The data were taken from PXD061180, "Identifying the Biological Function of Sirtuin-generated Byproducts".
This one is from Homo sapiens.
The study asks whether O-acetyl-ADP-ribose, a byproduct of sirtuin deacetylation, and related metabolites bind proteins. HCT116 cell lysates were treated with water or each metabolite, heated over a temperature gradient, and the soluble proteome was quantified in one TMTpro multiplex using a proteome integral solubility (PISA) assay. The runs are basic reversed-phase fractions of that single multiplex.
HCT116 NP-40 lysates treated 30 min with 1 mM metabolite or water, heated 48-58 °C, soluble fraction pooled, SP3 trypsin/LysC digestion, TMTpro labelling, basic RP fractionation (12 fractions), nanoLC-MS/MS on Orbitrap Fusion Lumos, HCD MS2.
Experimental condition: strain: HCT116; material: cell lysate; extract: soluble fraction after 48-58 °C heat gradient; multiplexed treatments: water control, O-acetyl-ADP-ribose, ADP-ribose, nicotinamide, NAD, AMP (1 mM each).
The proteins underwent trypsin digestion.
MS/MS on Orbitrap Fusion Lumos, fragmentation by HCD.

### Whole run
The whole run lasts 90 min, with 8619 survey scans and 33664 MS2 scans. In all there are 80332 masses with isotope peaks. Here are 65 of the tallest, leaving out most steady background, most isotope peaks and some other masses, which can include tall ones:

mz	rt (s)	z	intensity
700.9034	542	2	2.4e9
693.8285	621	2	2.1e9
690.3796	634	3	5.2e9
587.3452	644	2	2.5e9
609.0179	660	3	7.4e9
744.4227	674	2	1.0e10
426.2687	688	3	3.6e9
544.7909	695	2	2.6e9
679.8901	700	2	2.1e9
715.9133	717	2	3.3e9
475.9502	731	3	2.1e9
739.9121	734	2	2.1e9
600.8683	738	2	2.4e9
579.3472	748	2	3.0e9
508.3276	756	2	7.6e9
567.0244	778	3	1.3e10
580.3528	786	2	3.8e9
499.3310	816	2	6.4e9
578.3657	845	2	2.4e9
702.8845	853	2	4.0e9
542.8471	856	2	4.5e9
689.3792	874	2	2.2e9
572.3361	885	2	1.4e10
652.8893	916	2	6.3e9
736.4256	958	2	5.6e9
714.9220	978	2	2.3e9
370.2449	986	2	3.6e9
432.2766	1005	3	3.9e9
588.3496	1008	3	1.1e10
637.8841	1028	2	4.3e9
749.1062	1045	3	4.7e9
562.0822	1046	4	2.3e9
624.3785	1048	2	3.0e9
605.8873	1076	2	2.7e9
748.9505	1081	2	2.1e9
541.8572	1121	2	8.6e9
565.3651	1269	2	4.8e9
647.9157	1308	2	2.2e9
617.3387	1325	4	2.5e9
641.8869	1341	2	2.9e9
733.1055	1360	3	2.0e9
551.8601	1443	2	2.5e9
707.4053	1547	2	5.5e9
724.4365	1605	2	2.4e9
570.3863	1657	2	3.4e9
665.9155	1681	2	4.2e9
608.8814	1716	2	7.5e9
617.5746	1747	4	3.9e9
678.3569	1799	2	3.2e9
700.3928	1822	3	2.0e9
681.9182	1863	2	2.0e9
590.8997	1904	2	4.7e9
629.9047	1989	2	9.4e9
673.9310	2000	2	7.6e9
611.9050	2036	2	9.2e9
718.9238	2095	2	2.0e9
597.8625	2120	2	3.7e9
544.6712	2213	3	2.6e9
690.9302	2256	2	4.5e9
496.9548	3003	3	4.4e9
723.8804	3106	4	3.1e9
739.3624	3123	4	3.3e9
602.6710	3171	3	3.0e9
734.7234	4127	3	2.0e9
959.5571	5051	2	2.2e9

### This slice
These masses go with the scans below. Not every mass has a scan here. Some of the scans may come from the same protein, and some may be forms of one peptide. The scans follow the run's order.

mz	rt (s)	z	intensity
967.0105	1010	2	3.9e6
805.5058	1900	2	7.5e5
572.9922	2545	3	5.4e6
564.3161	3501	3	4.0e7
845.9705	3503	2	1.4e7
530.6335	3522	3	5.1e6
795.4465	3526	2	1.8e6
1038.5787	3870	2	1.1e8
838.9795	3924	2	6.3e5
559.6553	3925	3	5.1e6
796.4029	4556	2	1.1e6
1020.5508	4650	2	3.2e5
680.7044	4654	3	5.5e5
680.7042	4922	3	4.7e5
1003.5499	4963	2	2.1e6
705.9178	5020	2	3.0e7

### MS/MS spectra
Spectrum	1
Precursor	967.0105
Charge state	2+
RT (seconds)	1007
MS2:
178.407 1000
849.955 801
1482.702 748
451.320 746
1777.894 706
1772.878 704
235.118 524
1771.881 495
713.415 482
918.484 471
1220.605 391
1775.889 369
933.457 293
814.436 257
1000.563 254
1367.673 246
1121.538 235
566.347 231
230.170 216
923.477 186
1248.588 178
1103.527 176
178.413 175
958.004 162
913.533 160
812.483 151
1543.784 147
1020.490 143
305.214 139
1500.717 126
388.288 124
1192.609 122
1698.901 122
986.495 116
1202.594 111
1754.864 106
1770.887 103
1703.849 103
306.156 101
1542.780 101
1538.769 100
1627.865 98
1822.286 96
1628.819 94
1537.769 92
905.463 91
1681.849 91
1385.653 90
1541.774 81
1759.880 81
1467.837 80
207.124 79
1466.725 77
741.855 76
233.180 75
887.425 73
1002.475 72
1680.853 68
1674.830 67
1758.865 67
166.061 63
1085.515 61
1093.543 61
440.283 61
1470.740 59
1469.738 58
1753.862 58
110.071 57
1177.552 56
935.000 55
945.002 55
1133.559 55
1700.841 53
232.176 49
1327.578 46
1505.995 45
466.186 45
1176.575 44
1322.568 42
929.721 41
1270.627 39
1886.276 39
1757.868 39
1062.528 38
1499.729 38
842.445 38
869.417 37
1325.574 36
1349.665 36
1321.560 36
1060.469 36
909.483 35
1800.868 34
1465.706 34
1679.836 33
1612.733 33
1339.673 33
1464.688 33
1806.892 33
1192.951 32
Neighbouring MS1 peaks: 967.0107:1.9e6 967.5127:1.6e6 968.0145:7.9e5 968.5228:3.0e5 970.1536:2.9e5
Matches:
* [TMTpro]-PHAC[Carbamidomethyl]YSTVFDK[TMTpro] - 0.99
Source protein: Albumin (ALB, P02769, Bos taurus), a common contaminant
Peak labels:
  451.320 y(1)
  566.347 y(2)
  713.415 y(3)
  812.483 y(4)
  913.533 y(5)
  1000.563 y(6)
  933.457 b(5)
  1020.490 b(6)
  1121.538 b(7)
  1220.605 b(8)
  1367.673 b(9)
  1482.702 b(10)
  741.855 b(10)++
  1002.475 b(6)-H2O
  1103.527 b(7)-H2O
  1202.594 b(8)-H2O
  1349.665 b(9)-H2O
  1464.688 b(10)-H2O
  905.463 a(5)
  1093.543 a(7)
  1192.609 a(8)
  1339.673 a(9)
  958.004 precursor-H2O++
  110.071 H immonium
  305.214 tag ion

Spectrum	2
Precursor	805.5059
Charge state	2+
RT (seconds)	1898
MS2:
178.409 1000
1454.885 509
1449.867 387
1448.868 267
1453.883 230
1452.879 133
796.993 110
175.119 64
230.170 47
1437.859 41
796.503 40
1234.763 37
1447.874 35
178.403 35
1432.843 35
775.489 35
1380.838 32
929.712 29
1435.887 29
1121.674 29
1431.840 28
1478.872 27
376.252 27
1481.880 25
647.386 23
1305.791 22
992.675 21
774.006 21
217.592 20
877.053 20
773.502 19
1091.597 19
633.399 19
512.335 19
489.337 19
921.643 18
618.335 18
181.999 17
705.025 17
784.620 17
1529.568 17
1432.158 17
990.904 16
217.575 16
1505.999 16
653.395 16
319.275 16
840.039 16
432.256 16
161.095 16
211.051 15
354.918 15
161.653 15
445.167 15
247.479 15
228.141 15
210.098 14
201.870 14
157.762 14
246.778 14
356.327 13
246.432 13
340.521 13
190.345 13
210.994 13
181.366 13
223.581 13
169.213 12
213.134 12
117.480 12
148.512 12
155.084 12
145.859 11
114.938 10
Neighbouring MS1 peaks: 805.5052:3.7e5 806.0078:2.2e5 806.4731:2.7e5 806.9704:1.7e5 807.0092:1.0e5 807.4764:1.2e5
Matches:
* [TMTpro]-ALK[TMTpro]AWSVAR - 0.90
Source protein: Albumin (ALB, P02769, Bos taurus), a common contaminant
Peak labels:
  175.119 y(1)
  432.256 y(4)
  618.335 y(5)
  1121.674 y(7)
  1234.763 y(8)
  376.252 b(1)
  489.337 b(2)
  921.643 b(3)
  992.675 b(4)
  633.399 b(6)++
  1435.887 b(8)
  796.503 precursor-H2O++
  796.993 precursor-NH3++

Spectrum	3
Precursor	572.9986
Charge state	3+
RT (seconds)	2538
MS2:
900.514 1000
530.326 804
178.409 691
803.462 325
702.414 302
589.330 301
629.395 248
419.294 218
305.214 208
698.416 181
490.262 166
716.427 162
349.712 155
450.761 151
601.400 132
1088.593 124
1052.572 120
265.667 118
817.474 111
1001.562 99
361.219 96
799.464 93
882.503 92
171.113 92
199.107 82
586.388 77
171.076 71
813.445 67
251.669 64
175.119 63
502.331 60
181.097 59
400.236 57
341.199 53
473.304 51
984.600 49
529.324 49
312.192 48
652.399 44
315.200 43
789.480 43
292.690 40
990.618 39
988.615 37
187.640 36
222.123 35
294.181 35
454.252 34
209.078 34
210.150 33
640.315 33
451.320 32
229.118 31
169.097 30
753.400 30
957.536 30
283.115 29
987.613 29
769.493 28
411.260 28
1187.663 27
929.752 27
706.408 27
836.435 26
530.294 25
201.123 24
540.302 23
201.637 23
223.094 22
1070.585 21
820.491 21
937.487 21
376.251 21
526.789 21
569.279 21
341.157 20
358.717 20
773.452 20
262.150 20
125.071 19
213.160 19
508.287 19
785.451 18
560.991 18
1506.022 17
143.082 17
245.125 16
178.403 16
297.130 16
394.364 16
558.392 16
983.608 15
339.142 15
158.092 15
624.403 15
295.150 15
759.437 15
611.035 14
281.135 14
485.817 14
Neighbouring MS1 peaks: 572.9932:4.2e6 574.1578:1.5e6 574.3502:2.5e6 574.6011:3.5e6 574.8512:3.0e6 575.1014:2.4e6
Matches:
* [TMTpro]-PQVSTPTLVEVSR - 0.99
Source protein: Albumin (ALB, P02769, Bos taurus), a common contaminant
Peak labels:
  175.119 y(1)
  262.150 y(2)
  361.219 y(3)
  490.262 y(4)
  589.330 y(5)
  702.414 y(6)
  803.462 y(7)
  900.514 y(8)
  450.761 y(8)++
  1001.562 y(9)
  1088.593 y(10)
  1187.663 y(11)
  530.326 b(2)
  629.395 b(3)
  716.427 b(4)
  817.474 b(5)
  158.092 y(1)-NH3
  245.125 y(2)-NH3
  785.451 y(7)-H2O
  882.503 y(8)-H2O
  1070.585 y(10)-H2O
  698.416 b(4)-H2O
  799.464 b(5)-H2O
  502.331 a(2)
  601.400 a(3)
  789.480 a(5)
  171.113 TP-CO internal
  181.097 TP-H2O internal
  199.107 TP internal
  201.123 VE-CO internal
  213.160 LV internal
  229.118 VE internal
  294.181 PTL-H2O internal
  312.192 PTL internal
  411.260 PTLV internal
  540.302 PTLVE internal
  305.214 tag ion

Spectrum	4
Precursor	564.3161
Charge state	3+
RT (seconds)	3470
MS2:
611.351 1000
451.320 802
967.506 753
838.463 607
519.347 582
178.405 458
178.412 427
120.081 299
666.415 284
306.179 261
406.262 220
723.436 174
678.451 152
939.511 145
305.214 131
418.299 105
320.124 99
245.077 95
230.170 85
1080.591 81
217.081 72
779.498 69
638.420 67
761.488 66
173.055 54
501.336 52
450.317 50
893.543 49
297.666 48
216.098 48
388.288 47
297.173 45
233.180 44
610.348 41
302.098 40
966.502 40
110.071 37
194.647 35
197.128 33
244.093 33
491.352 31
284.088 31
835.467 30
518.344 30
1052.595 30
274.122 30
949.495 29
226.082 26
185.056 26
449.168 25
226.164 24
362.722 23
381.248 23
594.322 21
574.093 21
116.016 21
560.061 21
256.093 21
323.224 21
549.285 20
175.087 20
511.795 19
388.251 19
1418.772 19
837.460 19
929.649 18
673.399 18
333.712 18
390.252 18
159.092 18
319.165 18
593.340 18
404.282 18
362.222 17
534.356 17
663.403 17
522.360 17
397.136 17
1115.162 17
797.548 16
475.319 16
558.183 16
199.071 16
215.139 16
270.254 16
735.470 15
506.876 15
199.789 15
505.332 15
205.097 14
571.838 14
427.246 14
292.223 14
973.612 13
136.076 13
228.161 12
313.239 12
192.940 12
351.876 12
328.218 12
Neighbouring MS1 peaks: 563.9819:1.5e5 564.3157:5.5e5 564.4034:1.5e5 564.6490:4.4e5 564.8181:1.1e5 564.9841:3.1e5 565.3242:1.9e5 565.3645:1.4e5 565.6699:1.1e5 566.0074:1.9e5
Matches:
* [TMTpro]-TLFGDELC[Carbamidomethyl]K[TMTpro] - 0.99
Source protein: Albumin (ALB, P02769, Bos taurus), a common contaminant
Peak labels:
  451.320 y(1)
  226.164 y(1)++
  611.351 y(2)
  306.179 y(2)++
  362.722 y(3)++
  427.246 y(4)++
  406.262 b(1)
  519.347 b(2)
  666.415 b(3)
  723.436 b(4)
  838.463 b(5)
  967.506 b(6)
  1080.591 b(7)
  593.340 y(2)-H2O
  594.322 y(2)-NH3
  297.666 y(2)-NH3++
  835.467 y(4)-H2O
  501.336 b(2)-H2O
  949.495 b(6)-H2O
  491.352 a(2)
  638.420 a(3)
  939.511 a(6)
  1052.595 a(7)
  173.055 GD internal
  205.097 FG internal
  217.081 DE-CO internal
  245.077 DE internal
  274.122 LC[Carbamidomethyl] internal
  284.088 GDE-H2O internal
  302.098 GDE internal
  320.124 FGD internal
  449.168 FGDE internal
  120.081 F immonium
  305.214 tag ion

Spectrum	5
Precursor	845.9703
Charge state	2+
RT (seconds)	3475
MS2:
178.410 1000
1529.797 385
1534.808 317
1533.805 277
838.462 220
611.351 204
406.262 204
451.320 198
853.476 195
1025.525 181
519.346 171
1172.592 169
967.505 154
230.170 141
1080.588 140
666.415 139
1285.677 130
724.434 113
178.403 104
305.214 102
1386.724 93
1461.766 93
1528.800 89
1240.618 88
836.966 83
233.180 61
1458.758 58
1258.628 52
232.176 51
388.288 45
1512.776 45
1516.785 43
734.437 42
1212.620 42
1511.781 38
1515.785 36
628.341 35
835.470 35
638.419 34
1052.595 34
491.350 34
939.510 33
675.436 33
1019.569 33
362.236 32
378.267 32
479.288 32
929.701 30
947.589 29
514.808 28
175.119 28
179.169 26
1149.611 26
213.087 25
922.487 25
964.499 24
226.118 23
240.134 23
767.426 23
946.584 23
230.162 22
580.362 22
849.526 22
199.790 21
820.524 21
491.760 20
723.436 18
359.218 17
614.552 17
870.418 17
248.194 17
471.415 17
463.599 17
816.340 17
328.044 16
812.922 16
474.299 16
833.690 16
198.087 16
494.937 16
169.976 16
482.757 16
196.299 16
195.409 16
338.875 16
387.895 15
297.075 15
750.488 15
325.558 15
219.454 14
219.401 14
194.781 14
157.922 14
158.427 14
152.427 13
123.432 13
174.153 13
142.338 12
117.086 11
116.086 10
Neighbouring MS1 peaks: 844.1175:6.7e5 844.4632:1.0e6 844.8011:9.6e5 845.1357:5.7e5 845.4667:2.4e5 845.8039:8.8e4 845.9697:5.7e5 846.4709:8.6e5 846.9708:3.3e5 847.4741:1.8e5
Same neutral mass as scan 4, at another charge and at about the same time. The peaks in common include scan 4's b(2), b(3), b(4), b(5), b(6), b(7), y(1) and y(2).
Matches:
* [TMTpro]-TLFGDELC[Carbamidomethyl]K[TMTpro] - 0.99
Source protein: Albumin (ALB, P02769, Bos taurus), a common contaminant
Peak labels:
  451.320 y(1)
  611.351 y(2)
  724.434 y(3)
  853.476 y(4)
  1025.525 y(6)
  1172.592 y(7)
  1285.677 y(8)
  406.262 b(1)
  519.346 b(2)
  666.415 b(3)
  723.436 b(4)
  838.462 b(5)
  967.505 b(6)
  1080.588 b(7)
  1240.618 b(8)
  835.470 y(4)-H2O
  378.267 a(1)
  491.350 a(2)
  638.419 a(3)
  939.510 a(6)
  1052.595 a(7)
  1212.620 a(8)
  836.966 precursor-H2O++
  305.214 tag ion

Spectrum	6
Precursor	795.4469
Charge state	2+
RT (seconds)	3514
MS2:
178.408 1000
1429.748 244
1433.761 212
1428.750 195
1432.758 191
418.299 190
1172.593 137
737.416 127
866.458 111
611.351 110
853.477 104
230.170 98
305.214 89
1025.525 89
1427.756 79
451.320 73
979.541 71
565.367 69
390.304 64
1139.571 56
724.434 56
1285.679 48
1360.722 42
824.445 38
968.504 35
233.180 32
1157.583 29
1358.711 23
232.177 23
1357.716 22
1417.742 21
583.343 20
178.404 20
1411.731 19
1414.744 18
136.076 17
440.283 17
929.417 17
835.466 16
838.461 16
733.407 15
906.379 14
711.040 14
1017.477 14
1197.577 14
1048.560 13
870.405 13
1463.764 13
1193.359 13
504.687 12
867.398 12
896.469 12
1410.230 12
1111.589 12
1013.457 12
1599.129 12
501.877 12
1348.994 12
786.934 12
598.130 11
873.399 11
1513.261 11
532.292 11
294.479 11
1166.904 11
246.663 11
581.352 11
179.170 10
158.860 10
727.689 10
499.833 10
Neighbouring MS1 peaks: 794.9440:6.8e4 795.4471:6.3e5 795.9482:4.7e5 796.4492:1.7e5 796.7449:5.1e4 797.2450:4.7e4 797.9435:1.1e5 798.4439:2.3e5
Compared with scan 5, this peptide measures about 101.05 Da lighter. The peaks in common include scan 5's y(1), y(2), y(3), y(4), y(6) and y(7). Moved by the same mass: that scan's b(2) to 418.299 (b(1) here), b(3) to 565.367 (b(2) here), b(5) to 737.416 (b(4) here), b(6) to 866.458 (b(5) here), b(7) to 979.541 (b(6) here).
Matches:
* [TMTpro]-LFGDELC[Carbamidomethyl]K[TMTpro] - 0.99
Source protein: Albumin (ALB, P02769, Bos taurus), a common contaminant
Peak labels:
  451.320 y(1)
  611.351 y(2)
  724.434 y(3)
  853.477 y(4)
  968.504 y(5)
  1025.525 y(6)
  1172.593 y(7)
  418.299 b(1)
  565.367 b(2)
  737.416 b(4)
  866.458 b(5)
  979.541 b(6)
  1139.571 b(7)
  835.466 y(4)-H2O
  390.304 a(1)
  838.461 a(5)
  786.934 precursor-NH3++
  305.214 tag ion

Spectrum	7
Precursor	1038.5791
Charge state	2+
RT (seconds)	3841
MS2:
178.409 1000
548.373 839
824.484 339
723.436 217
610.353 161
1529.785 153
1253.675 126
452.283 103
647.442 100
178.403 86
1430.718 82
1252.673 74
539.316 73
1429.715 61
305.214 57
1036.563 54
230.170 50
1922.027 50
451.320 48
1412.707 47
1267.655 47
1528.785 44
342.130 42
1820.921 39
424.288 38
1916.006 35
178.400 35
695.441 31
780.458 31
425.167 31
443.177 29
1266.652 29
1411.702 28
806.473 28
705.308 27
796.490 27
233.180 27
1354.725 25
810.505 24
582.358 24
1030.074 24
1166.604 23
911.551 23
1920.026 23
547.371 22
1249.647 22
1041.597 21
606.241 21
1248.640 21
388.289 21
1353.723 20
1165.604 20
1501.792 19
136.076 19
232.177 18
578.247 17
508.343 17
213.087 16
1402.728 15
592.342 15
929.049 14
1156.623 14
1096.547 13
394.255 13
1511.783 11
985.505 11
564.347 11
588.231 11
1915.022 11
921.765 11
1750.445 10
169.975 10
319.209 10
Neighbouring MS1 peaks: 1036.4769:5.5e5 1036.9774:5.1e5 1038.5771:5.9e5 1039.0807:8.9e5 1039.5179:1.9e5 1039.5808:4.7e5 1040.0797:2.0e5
Matches:
* [TMTpro]-FSALTPDETYVPK[TMTpro] - 0.99
Source protein: Albumin (ALB, P02769, Bos taurus), a common contaminant
Peak labels:
  451.320 y(1)
  548.373 y(2)
  647.442 y(3)
  810.505 y(4)
  911.551 y(5)
  1252.673 y(8)
  1353.723 y(9)
  452.283 b(1)
  539.316 b(2)
  610.353 b(3)
  723.436 b(4)
  824.484 b(5)
  1036.563 b(7)
  1165.604 b(8)
  1266.652 b(9)
  1429.715 b(10)
  1528.785 b(11)
  592.342 b(3)-H2O
  806.473 b(5)-H2O
  1248.640 b(9)-H2O
  1411.702 b(10)-H2O
  424.288 a(1)
  582.358 a(3)
  695.441 a(4)
  796.490 a(5)
  1030.074 precursor-NH3++
  213.087 PD internal
  342.130 PDE internal
  443.177 TPDE internal
  606.241 PDETY internal
  705.308 PDETYV internal
  136.076 Y immonium
  305.214 tag ion
  1166.604 b(8) isotope
  1249.647 b(9)-H2O isotope
  1354.725 y(9) isotope
  1412.707 b(10)-H2O isotope
  1430.718 b(10) isotope

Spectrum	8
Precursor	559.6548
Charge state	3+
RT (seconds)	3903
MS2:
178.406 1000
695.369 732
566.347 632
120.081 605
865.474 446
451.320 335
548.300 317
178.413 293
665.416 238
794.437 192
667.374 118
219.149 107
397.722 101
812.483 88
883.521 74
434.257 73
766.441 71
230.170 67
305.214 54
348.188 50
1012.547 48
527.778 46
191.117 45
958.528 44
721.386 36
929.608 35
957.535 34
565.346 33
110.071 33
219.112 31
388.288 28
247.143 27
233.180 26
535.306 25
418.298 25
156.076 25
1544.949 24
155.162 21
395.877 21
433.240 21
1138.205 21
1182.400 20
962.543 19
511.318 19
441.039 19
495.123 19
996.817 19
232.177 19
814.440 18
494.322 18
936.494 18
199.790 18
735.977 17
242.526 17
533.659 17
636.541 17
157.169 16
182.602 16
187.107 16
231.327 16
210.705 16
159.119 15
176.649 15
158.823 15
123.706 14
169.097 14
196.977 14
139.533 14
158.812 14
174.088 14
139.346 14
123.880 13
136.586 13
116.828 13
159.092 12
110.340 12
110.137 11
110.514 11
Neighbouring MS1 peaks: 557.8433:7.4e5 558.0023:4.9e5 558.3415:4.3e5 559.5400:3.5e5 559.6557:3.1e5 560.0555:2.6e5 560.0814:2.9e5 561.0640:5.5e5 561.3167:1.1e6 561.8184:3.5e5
Matches:
* [TMTpro]-ENFVAFVDK[TMTpro] - 0.99
Source protein: Albumin (ALB, P02769, Bos taurus), a common contaminant
Peak labels:
  451.320 y(1)
  566.347 y(2)
  665.416 y(3)
  812.483 y(4)
  883.521 y(5)
  434.257 b(1)
  548.300 b(2)
  695.369 b(3)
  794.437 b(4)
  865.474 b(5)
  1012.547 b(6)
  667.374 a(3)
  766.441 a(4)
  191.117 AF-CO internal
  219.112 AF internal
  219.149 FV-CO internal
  247.143 FV internal
  120.081 F immonium
  305.214 tag ion

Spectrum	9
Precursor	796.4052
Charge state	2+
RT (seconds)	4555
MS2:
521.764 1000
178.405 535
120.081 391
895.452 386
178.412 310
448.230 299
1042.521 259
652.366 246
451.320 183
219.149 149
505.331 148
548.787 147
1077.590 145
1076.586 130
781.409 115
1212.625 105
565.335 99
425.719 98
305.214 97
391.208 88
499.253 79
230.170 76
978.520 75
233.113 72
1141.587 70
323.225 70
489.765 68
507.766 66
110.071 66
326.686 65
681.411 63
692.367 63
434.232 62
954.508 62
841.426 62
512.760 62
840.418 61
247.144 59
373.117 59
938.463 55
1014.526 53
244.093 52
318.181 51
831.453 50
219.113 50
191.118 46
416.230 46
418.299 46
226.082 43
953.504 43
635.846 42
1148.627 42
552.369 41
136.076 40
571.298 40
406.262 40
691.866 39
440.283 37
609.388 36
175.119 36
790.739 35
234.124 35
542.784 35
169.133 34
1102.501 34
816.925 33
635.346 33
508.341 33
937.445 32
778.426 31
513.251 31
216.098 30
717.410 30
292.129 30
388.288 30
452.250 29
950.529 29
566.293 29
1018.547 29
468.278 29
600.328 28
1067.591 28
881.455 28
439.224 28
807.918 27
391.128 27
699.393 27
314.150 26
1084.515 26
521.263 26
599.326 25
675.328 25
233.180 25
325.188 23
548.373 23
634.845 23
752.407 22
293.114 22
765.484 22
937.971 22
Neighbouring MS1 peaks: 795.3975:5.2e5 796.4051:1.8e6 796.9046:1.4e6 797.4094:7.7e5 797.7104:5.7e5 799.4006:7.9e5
Matches:
* [TMTpro]-TVM[Oxidation]ENFVAFVD - 0.99
Source protein: Albumin (ALB, P02769, Bos taurus), a common contaminant
Peak labels:
  233.113 y(2)
  406.262 b(1)
  505.331 b(2)
  652.366 b(3)
  781.409 b(4)
  895.452 b(5)
  1042.521 b(6)
  1141.587 b(7)
  1212.625 b(8)
  717.410 b(4)-CH4SO
  831.453 b(5)-CH4SO
  978.520 b(6)-CH4SO
  1077.590 b(7)-CH4SO
  1148.627 b(8)-CH4SO
  1014.526 a(6)
  318.181 FVA internal
  373.117 M[Oxidation]EN-H2O internal
  391.128 M[Oxidation]EN internal
  120.081 F immonium
  305.214 tag ion

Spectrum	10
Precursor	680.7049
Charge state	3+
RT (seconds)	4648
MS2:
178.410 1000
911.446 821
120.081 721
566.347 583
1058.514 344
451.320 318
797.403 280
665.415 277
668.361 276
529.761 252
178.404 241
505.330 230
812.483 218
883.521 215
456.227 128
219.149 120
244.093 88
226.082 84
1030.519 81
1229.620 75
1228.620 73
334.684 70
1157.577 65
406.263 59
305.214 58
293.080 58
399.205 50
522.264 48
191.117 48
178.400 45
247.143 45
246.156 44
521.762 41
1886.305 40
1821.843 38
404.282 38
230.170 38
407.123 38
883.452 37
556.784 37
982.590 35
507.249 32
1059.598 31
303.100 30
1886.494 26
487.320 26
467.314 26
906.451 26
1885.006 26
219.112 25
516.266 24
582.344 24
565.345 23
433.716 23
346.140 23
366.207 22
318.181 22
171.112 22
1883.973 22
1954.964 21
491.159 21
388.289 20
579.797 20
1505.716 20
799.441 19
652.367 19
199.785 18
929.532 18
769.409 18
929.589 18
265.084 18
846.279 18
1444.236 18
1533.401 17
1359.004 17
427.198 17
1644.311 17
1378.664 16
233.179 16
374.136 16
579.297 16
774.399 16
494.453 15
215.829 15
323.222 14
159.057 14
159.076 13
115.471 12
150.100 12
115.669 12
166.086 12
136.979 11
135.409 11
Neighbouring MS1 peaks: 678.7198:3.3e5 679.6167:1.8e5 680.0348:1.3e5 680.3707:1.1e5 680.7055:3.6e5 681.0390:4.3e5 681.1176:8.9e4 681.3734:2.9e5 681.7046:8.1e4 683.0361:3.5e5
Against scan 8, the neutral mass is about 363.15 Da heavier. Shared peaks include scan 8's y(1), y(2), y(3), y(4) and y(5). Shifted by that mass: scan 8's b(1) to 797.403 (b(4) here), b(2) to 911.446 (b(5) here), b(3) to 1058.514 (b(6) here), b(4) to 1157.577 (b(7) here), b(5) to 1228.620 (b(8) here).
Matches:
* [TMTpro]-TVM[Dioxidation]ENFVAFVDK[TMTpro] - 0.90
Source protein: Albumin (ALB, P02769, Bos taurus), a common contaminant
Peak labels:
  451.320 y(1)
  566.347 y(2)
  665.415 y(3)
  812.483 y(4)
  883.521 y(5)
  982.590 y(6)
  406.263 b(1)
  505.330 b(2)
  668.361 b(3)
  797.403 b(4)
  911.446 b(5)
  1058.514 b(6)
  1157.577 b(7)
  1228.620 b(8)
  487.320 b(2)-H2O
  769.409 a(4)
  883.452 a(5)
  1030.519 a(6)
  171.112 VA internal
  191.117 AF-CO internal
  219.112 AF internal
  219.149 FV-CO internal
  226.082 EN-H2O internal
  244.093 EN internal
  247.143 FV internal
  265.084 M[Dioxidation]E-CO internal
  293.080 M[Dioxidation]E internal
  318.181 FVA internal
  407.123 M[Dioxidation]EN internal
  120.081 F immonium
  305.214 tag ion
  1229.620 b(8) isotope

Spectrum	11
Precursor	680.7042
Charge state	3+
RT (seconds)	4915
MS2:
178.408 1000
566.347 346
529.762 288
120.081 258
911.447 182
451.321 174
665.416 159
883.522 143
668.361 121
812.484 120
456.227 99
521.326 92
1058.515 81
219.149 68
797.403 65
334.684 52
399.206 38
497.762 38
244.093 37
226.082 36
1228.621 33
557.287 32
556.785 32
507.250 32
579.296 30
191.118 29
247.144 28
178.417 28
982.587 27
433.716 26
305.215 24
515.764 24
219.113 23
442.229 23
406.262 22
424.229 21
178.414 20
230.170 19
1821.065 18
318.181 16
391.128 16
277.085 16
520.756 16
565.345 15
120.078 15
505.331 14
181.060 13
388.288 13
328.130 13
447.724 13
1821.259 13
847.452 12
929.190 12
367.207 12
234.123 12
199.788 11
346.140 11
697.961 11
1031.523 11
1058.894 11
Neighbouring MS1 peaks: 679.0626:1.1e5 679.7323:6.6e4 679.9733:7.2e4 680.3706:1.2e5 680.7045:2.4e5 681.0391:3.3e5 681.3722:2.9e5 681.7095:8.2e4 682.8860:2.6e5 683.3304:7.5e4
The same precursor as scan 10, but 4 min later. Recurring here: that scan's b(6), b(8), y(1), y(2), y(3), y(4), y(5) and y(6).
Matches:
* [TMTpro]-TVM[Dioxidation]ENFVAFVDK[TMTpro] - 0.90
Source protein: Albumin (ALB, P02769, Bos taurus), a common contaminant
Peak labels:
  451.321 y(1)
  566.347 y(2)
  665.416 y(3)
  812.484 y(4)
  883.522 y(5)
  982.587 y(6)
  406.262 b(1)
  505.331 b(2)
  668.361 b(3)
  797.403 b(4)
  911.447 b(5)
  1058.515 b(6)
  1228.621 b(8)
  191.118 AF-CO internal
  219.113 AF internal
  219.149 FV-CO internal
  226.082 EN-H2O internal
  244.093 EN internal
  247.144 FV internal
  318.181 FVA internal
  120.081 F immonium
  305.215 tag ion

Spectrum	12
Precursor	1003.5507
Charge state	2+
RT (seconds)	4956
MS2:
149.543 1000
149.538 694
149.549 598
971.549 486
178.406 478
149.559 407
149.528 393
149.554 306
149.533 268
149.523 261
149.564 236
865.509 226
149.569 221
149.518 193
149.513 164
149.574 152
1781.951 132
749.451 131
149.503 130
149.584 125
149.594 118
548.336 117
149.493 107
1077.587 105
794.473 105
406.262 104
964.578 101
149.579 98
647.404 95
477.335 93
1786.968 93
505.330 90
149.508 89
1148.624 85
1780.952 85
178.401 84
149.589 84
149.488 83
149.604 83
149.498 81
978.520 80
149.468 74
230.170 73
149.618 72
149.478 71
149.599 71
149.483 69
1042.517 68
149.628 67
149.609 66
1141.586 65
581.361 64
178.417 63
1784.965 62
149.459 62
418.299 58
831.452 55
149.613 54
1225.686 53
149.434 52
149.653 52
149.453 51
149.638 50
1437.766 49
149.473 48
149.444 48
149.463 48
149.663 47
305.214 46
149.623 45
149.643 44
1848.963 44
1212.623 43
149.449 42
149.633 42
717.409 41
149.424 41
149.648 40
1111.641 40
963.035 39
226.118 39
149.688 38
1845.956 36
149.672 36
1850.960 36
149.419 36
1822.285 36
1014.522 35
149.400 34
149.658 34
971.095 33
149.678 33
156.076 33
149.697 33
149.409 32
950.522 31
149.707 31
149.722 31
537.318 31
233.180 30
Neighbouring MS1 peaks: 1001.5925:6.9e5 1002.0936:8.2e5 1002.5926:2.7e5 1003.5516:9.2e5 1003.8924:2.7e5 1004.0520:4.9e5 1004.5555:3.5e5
Matches:
* [TMTpro]-TVM[Oxidation]ENFVAFVD[Dehydrated]K[TMTpro] - 0.40
Source protein: Albumin (ALB, P02769, Bos taurus), a common contaminant, if the peptide is right
Peak labels:
  548.336 y(2)
  647.404 y(3)
  794.473 y(4)
  865.509 y(5)
  964.578 y(6)
  1111.641 y(7)
  1225.686 y(8)
  406.262 b(1)
  505.330 b(2)
  1042.517 b(6)
  1141.586 b(7)
  1212.623 b(8)
  1437.766 y(10)-CH4SO
  717.409 b(4)-CH4SO
  831.452 b(5)-CH4SO
  978.520 b(6)-CH4SO
  1077.587 b(7)-CH4SO
  1148.624 b(8)-CH4SO
  477.335 a(2)
  1014.522 a(6)
  971.549 precursor-CH4SO++
  305.214 tag ion

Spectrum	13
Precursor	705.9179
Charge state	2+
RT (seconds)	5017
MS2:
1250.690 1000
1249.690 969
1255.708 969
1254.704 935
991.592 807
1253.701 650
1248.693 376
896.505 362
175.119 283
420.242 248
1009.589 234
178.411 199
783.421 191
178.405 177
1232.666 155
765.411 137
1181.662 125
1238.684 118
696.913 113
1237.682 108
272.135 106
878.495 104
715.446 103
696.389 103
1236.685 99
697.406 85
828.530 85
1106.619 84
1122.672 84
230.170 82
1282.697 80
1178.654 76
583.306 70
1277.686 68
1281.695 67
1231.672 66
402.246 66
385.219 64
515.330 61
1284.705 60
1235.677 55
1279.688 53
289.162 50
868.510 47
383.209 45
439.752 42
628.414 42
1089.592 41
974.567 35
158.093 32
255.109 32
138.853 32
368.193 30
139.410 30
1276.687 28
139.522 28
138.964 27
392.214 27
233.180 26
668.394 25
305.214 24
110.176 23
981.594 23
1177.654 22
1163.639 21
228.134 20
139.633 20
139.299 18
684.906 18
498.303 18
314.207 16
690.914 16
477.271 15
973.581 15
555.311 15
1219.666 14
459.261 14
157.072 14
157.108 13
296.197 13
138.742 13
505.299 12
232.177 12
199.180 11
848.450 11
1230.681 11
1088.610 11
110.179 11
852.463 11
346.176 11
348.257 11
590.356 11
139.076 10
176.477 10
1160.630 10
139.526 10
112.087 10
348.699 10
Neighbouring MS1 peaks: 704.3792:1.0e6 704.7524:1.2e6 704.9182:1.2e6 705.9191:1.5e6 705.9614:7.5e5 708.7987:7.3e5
Matches:
* [TMTpro]-DYLSLILNR - 0.99
Source protein: Albumin (ALB, P02769, Bos taurus), a common contaminant
Peak labels:
  175.119 y(1)
  289.162 y(2)
  402.246 y(3)
  515.330 y(4)
  628.414 y(5)
  715.446 y(6)
  828.530 y(7)
  991.592 y(8)
  420.242 b(1)
  583.306 b(2)
  696.389 b(3)
  783.421 b(4)
  896.505 b(5)
  1009.589 b(6)
  1122.672 b(7)
  157.108 y(1)-H2O
  158.093 y(1)-NH3
  272.135 y(2)-NH3
  385.219 y(3)-NH3
  498.303 y(4)-NH3
  973.581 y(8)-H2O
  974.567 y(8)-NH3
  765.411 b(4)-H2O
  878.495 b(5)-H2O
  555.311 a(2)
  668.394 a(3)
  868.510 a(5)
  981.594 a(6)
  696.913 precursor-H2O++
  697.406 precursor-NH3++
  296.197 LSL-H2O internal
  314.207 LSL internal
  477.271 YLSL internal
  112.087 R-NH3 immonium
  305.214 tag ion

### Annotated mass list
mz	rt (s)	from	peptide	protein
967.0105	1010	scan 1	[TMTpro]-PHAC[Carbamidomethyl]YSTVFDK[TMTpro]	ALB of Bos taurus, a contaminant
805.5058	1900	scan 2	[TMTpro]-ALK[TMTpro]AWSVAR	ALB of Bos taurus, a contaminant
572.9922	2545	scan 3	[TMTpro]-PQVSTPTLVEVSR	ALB of Bos taurus, a contaminant
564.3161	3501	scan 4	[TMTpro]-TLFGDELC[Carbamidomethyl]K[TMTpro]	ALB of Bos taurus, a contaminant
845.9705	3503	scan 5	[TMTpro]-TLFGDELC[Carbamidomethyl]K[TMTpro]	ALB of Bos taurus, a contaminant
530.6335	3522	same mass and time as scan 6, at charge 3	[TMTpro]-LFGDELC[Carbamidomethyl]K[TMTpro]	ALB of Bos taurus, a contaminant
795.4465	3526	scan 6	[TMTpro]-LFGDELC[Carbamidomethyl]K[TMTpro]	ALB of Bos taurus, a contaminant
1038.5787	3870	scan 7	[TMTpro]-FSALTPDETYVPK[TMTpro]	ALB of Bos taurus, a contaminant
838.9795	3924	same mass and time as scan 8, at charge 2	[TMTpro]-ENFVAFVDK[TMTpro]	ALB of Bos taurus, a contaminant
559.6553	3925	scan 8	[TMTpro]-ENFVAFVDK[TMTpro]	ALB of Bos taurus, a contaminant
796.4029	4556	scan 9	[TMTpro]-TVM[Oxidation]ENFVAFVD	ALB of Bos taurus, a contaminant
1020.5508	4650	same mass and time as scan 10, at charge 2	[TMTpro]-TVM[Dioxidation]ENFVAFVDK[TMTpro]	ALB of Bos taurus, a contaminant
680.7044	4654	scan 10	[TMTpro]-TVM[Dioxidation]ENFVAFVDK[TMTpro]	ALB of Bos taurus, a contaminant
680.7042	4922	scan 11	[TMTpro]-TVM[Dioxidation]ENFVAFVDK[TMTpro]	ALB of Bos taurus, a contaminant
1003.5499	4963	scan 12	[TMTpro]-TVM[Oxidation]ENFVAFVD[Dehydrated]K[TMTpro] (only a guess)	ALB of Bos taurus, a contaminant, if the peptide is right
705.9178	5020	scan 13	[TMTpro]-DYLSLILNR	ALB of Bos taurus, a contaminant

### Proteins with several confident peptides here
- Scans 1, 2, 3, 4, 5, 6, 7, 8, 9, 10, 11 and 13: 10 peptides of Albumin (ALB, P02769, Bos taurus), a common contaminant. These scans cover residues 92-100, 233-241, 389-399, 439-451, 474-482, 511-523 and 569-580 of its 607 residues. Scan 12 may belong here too.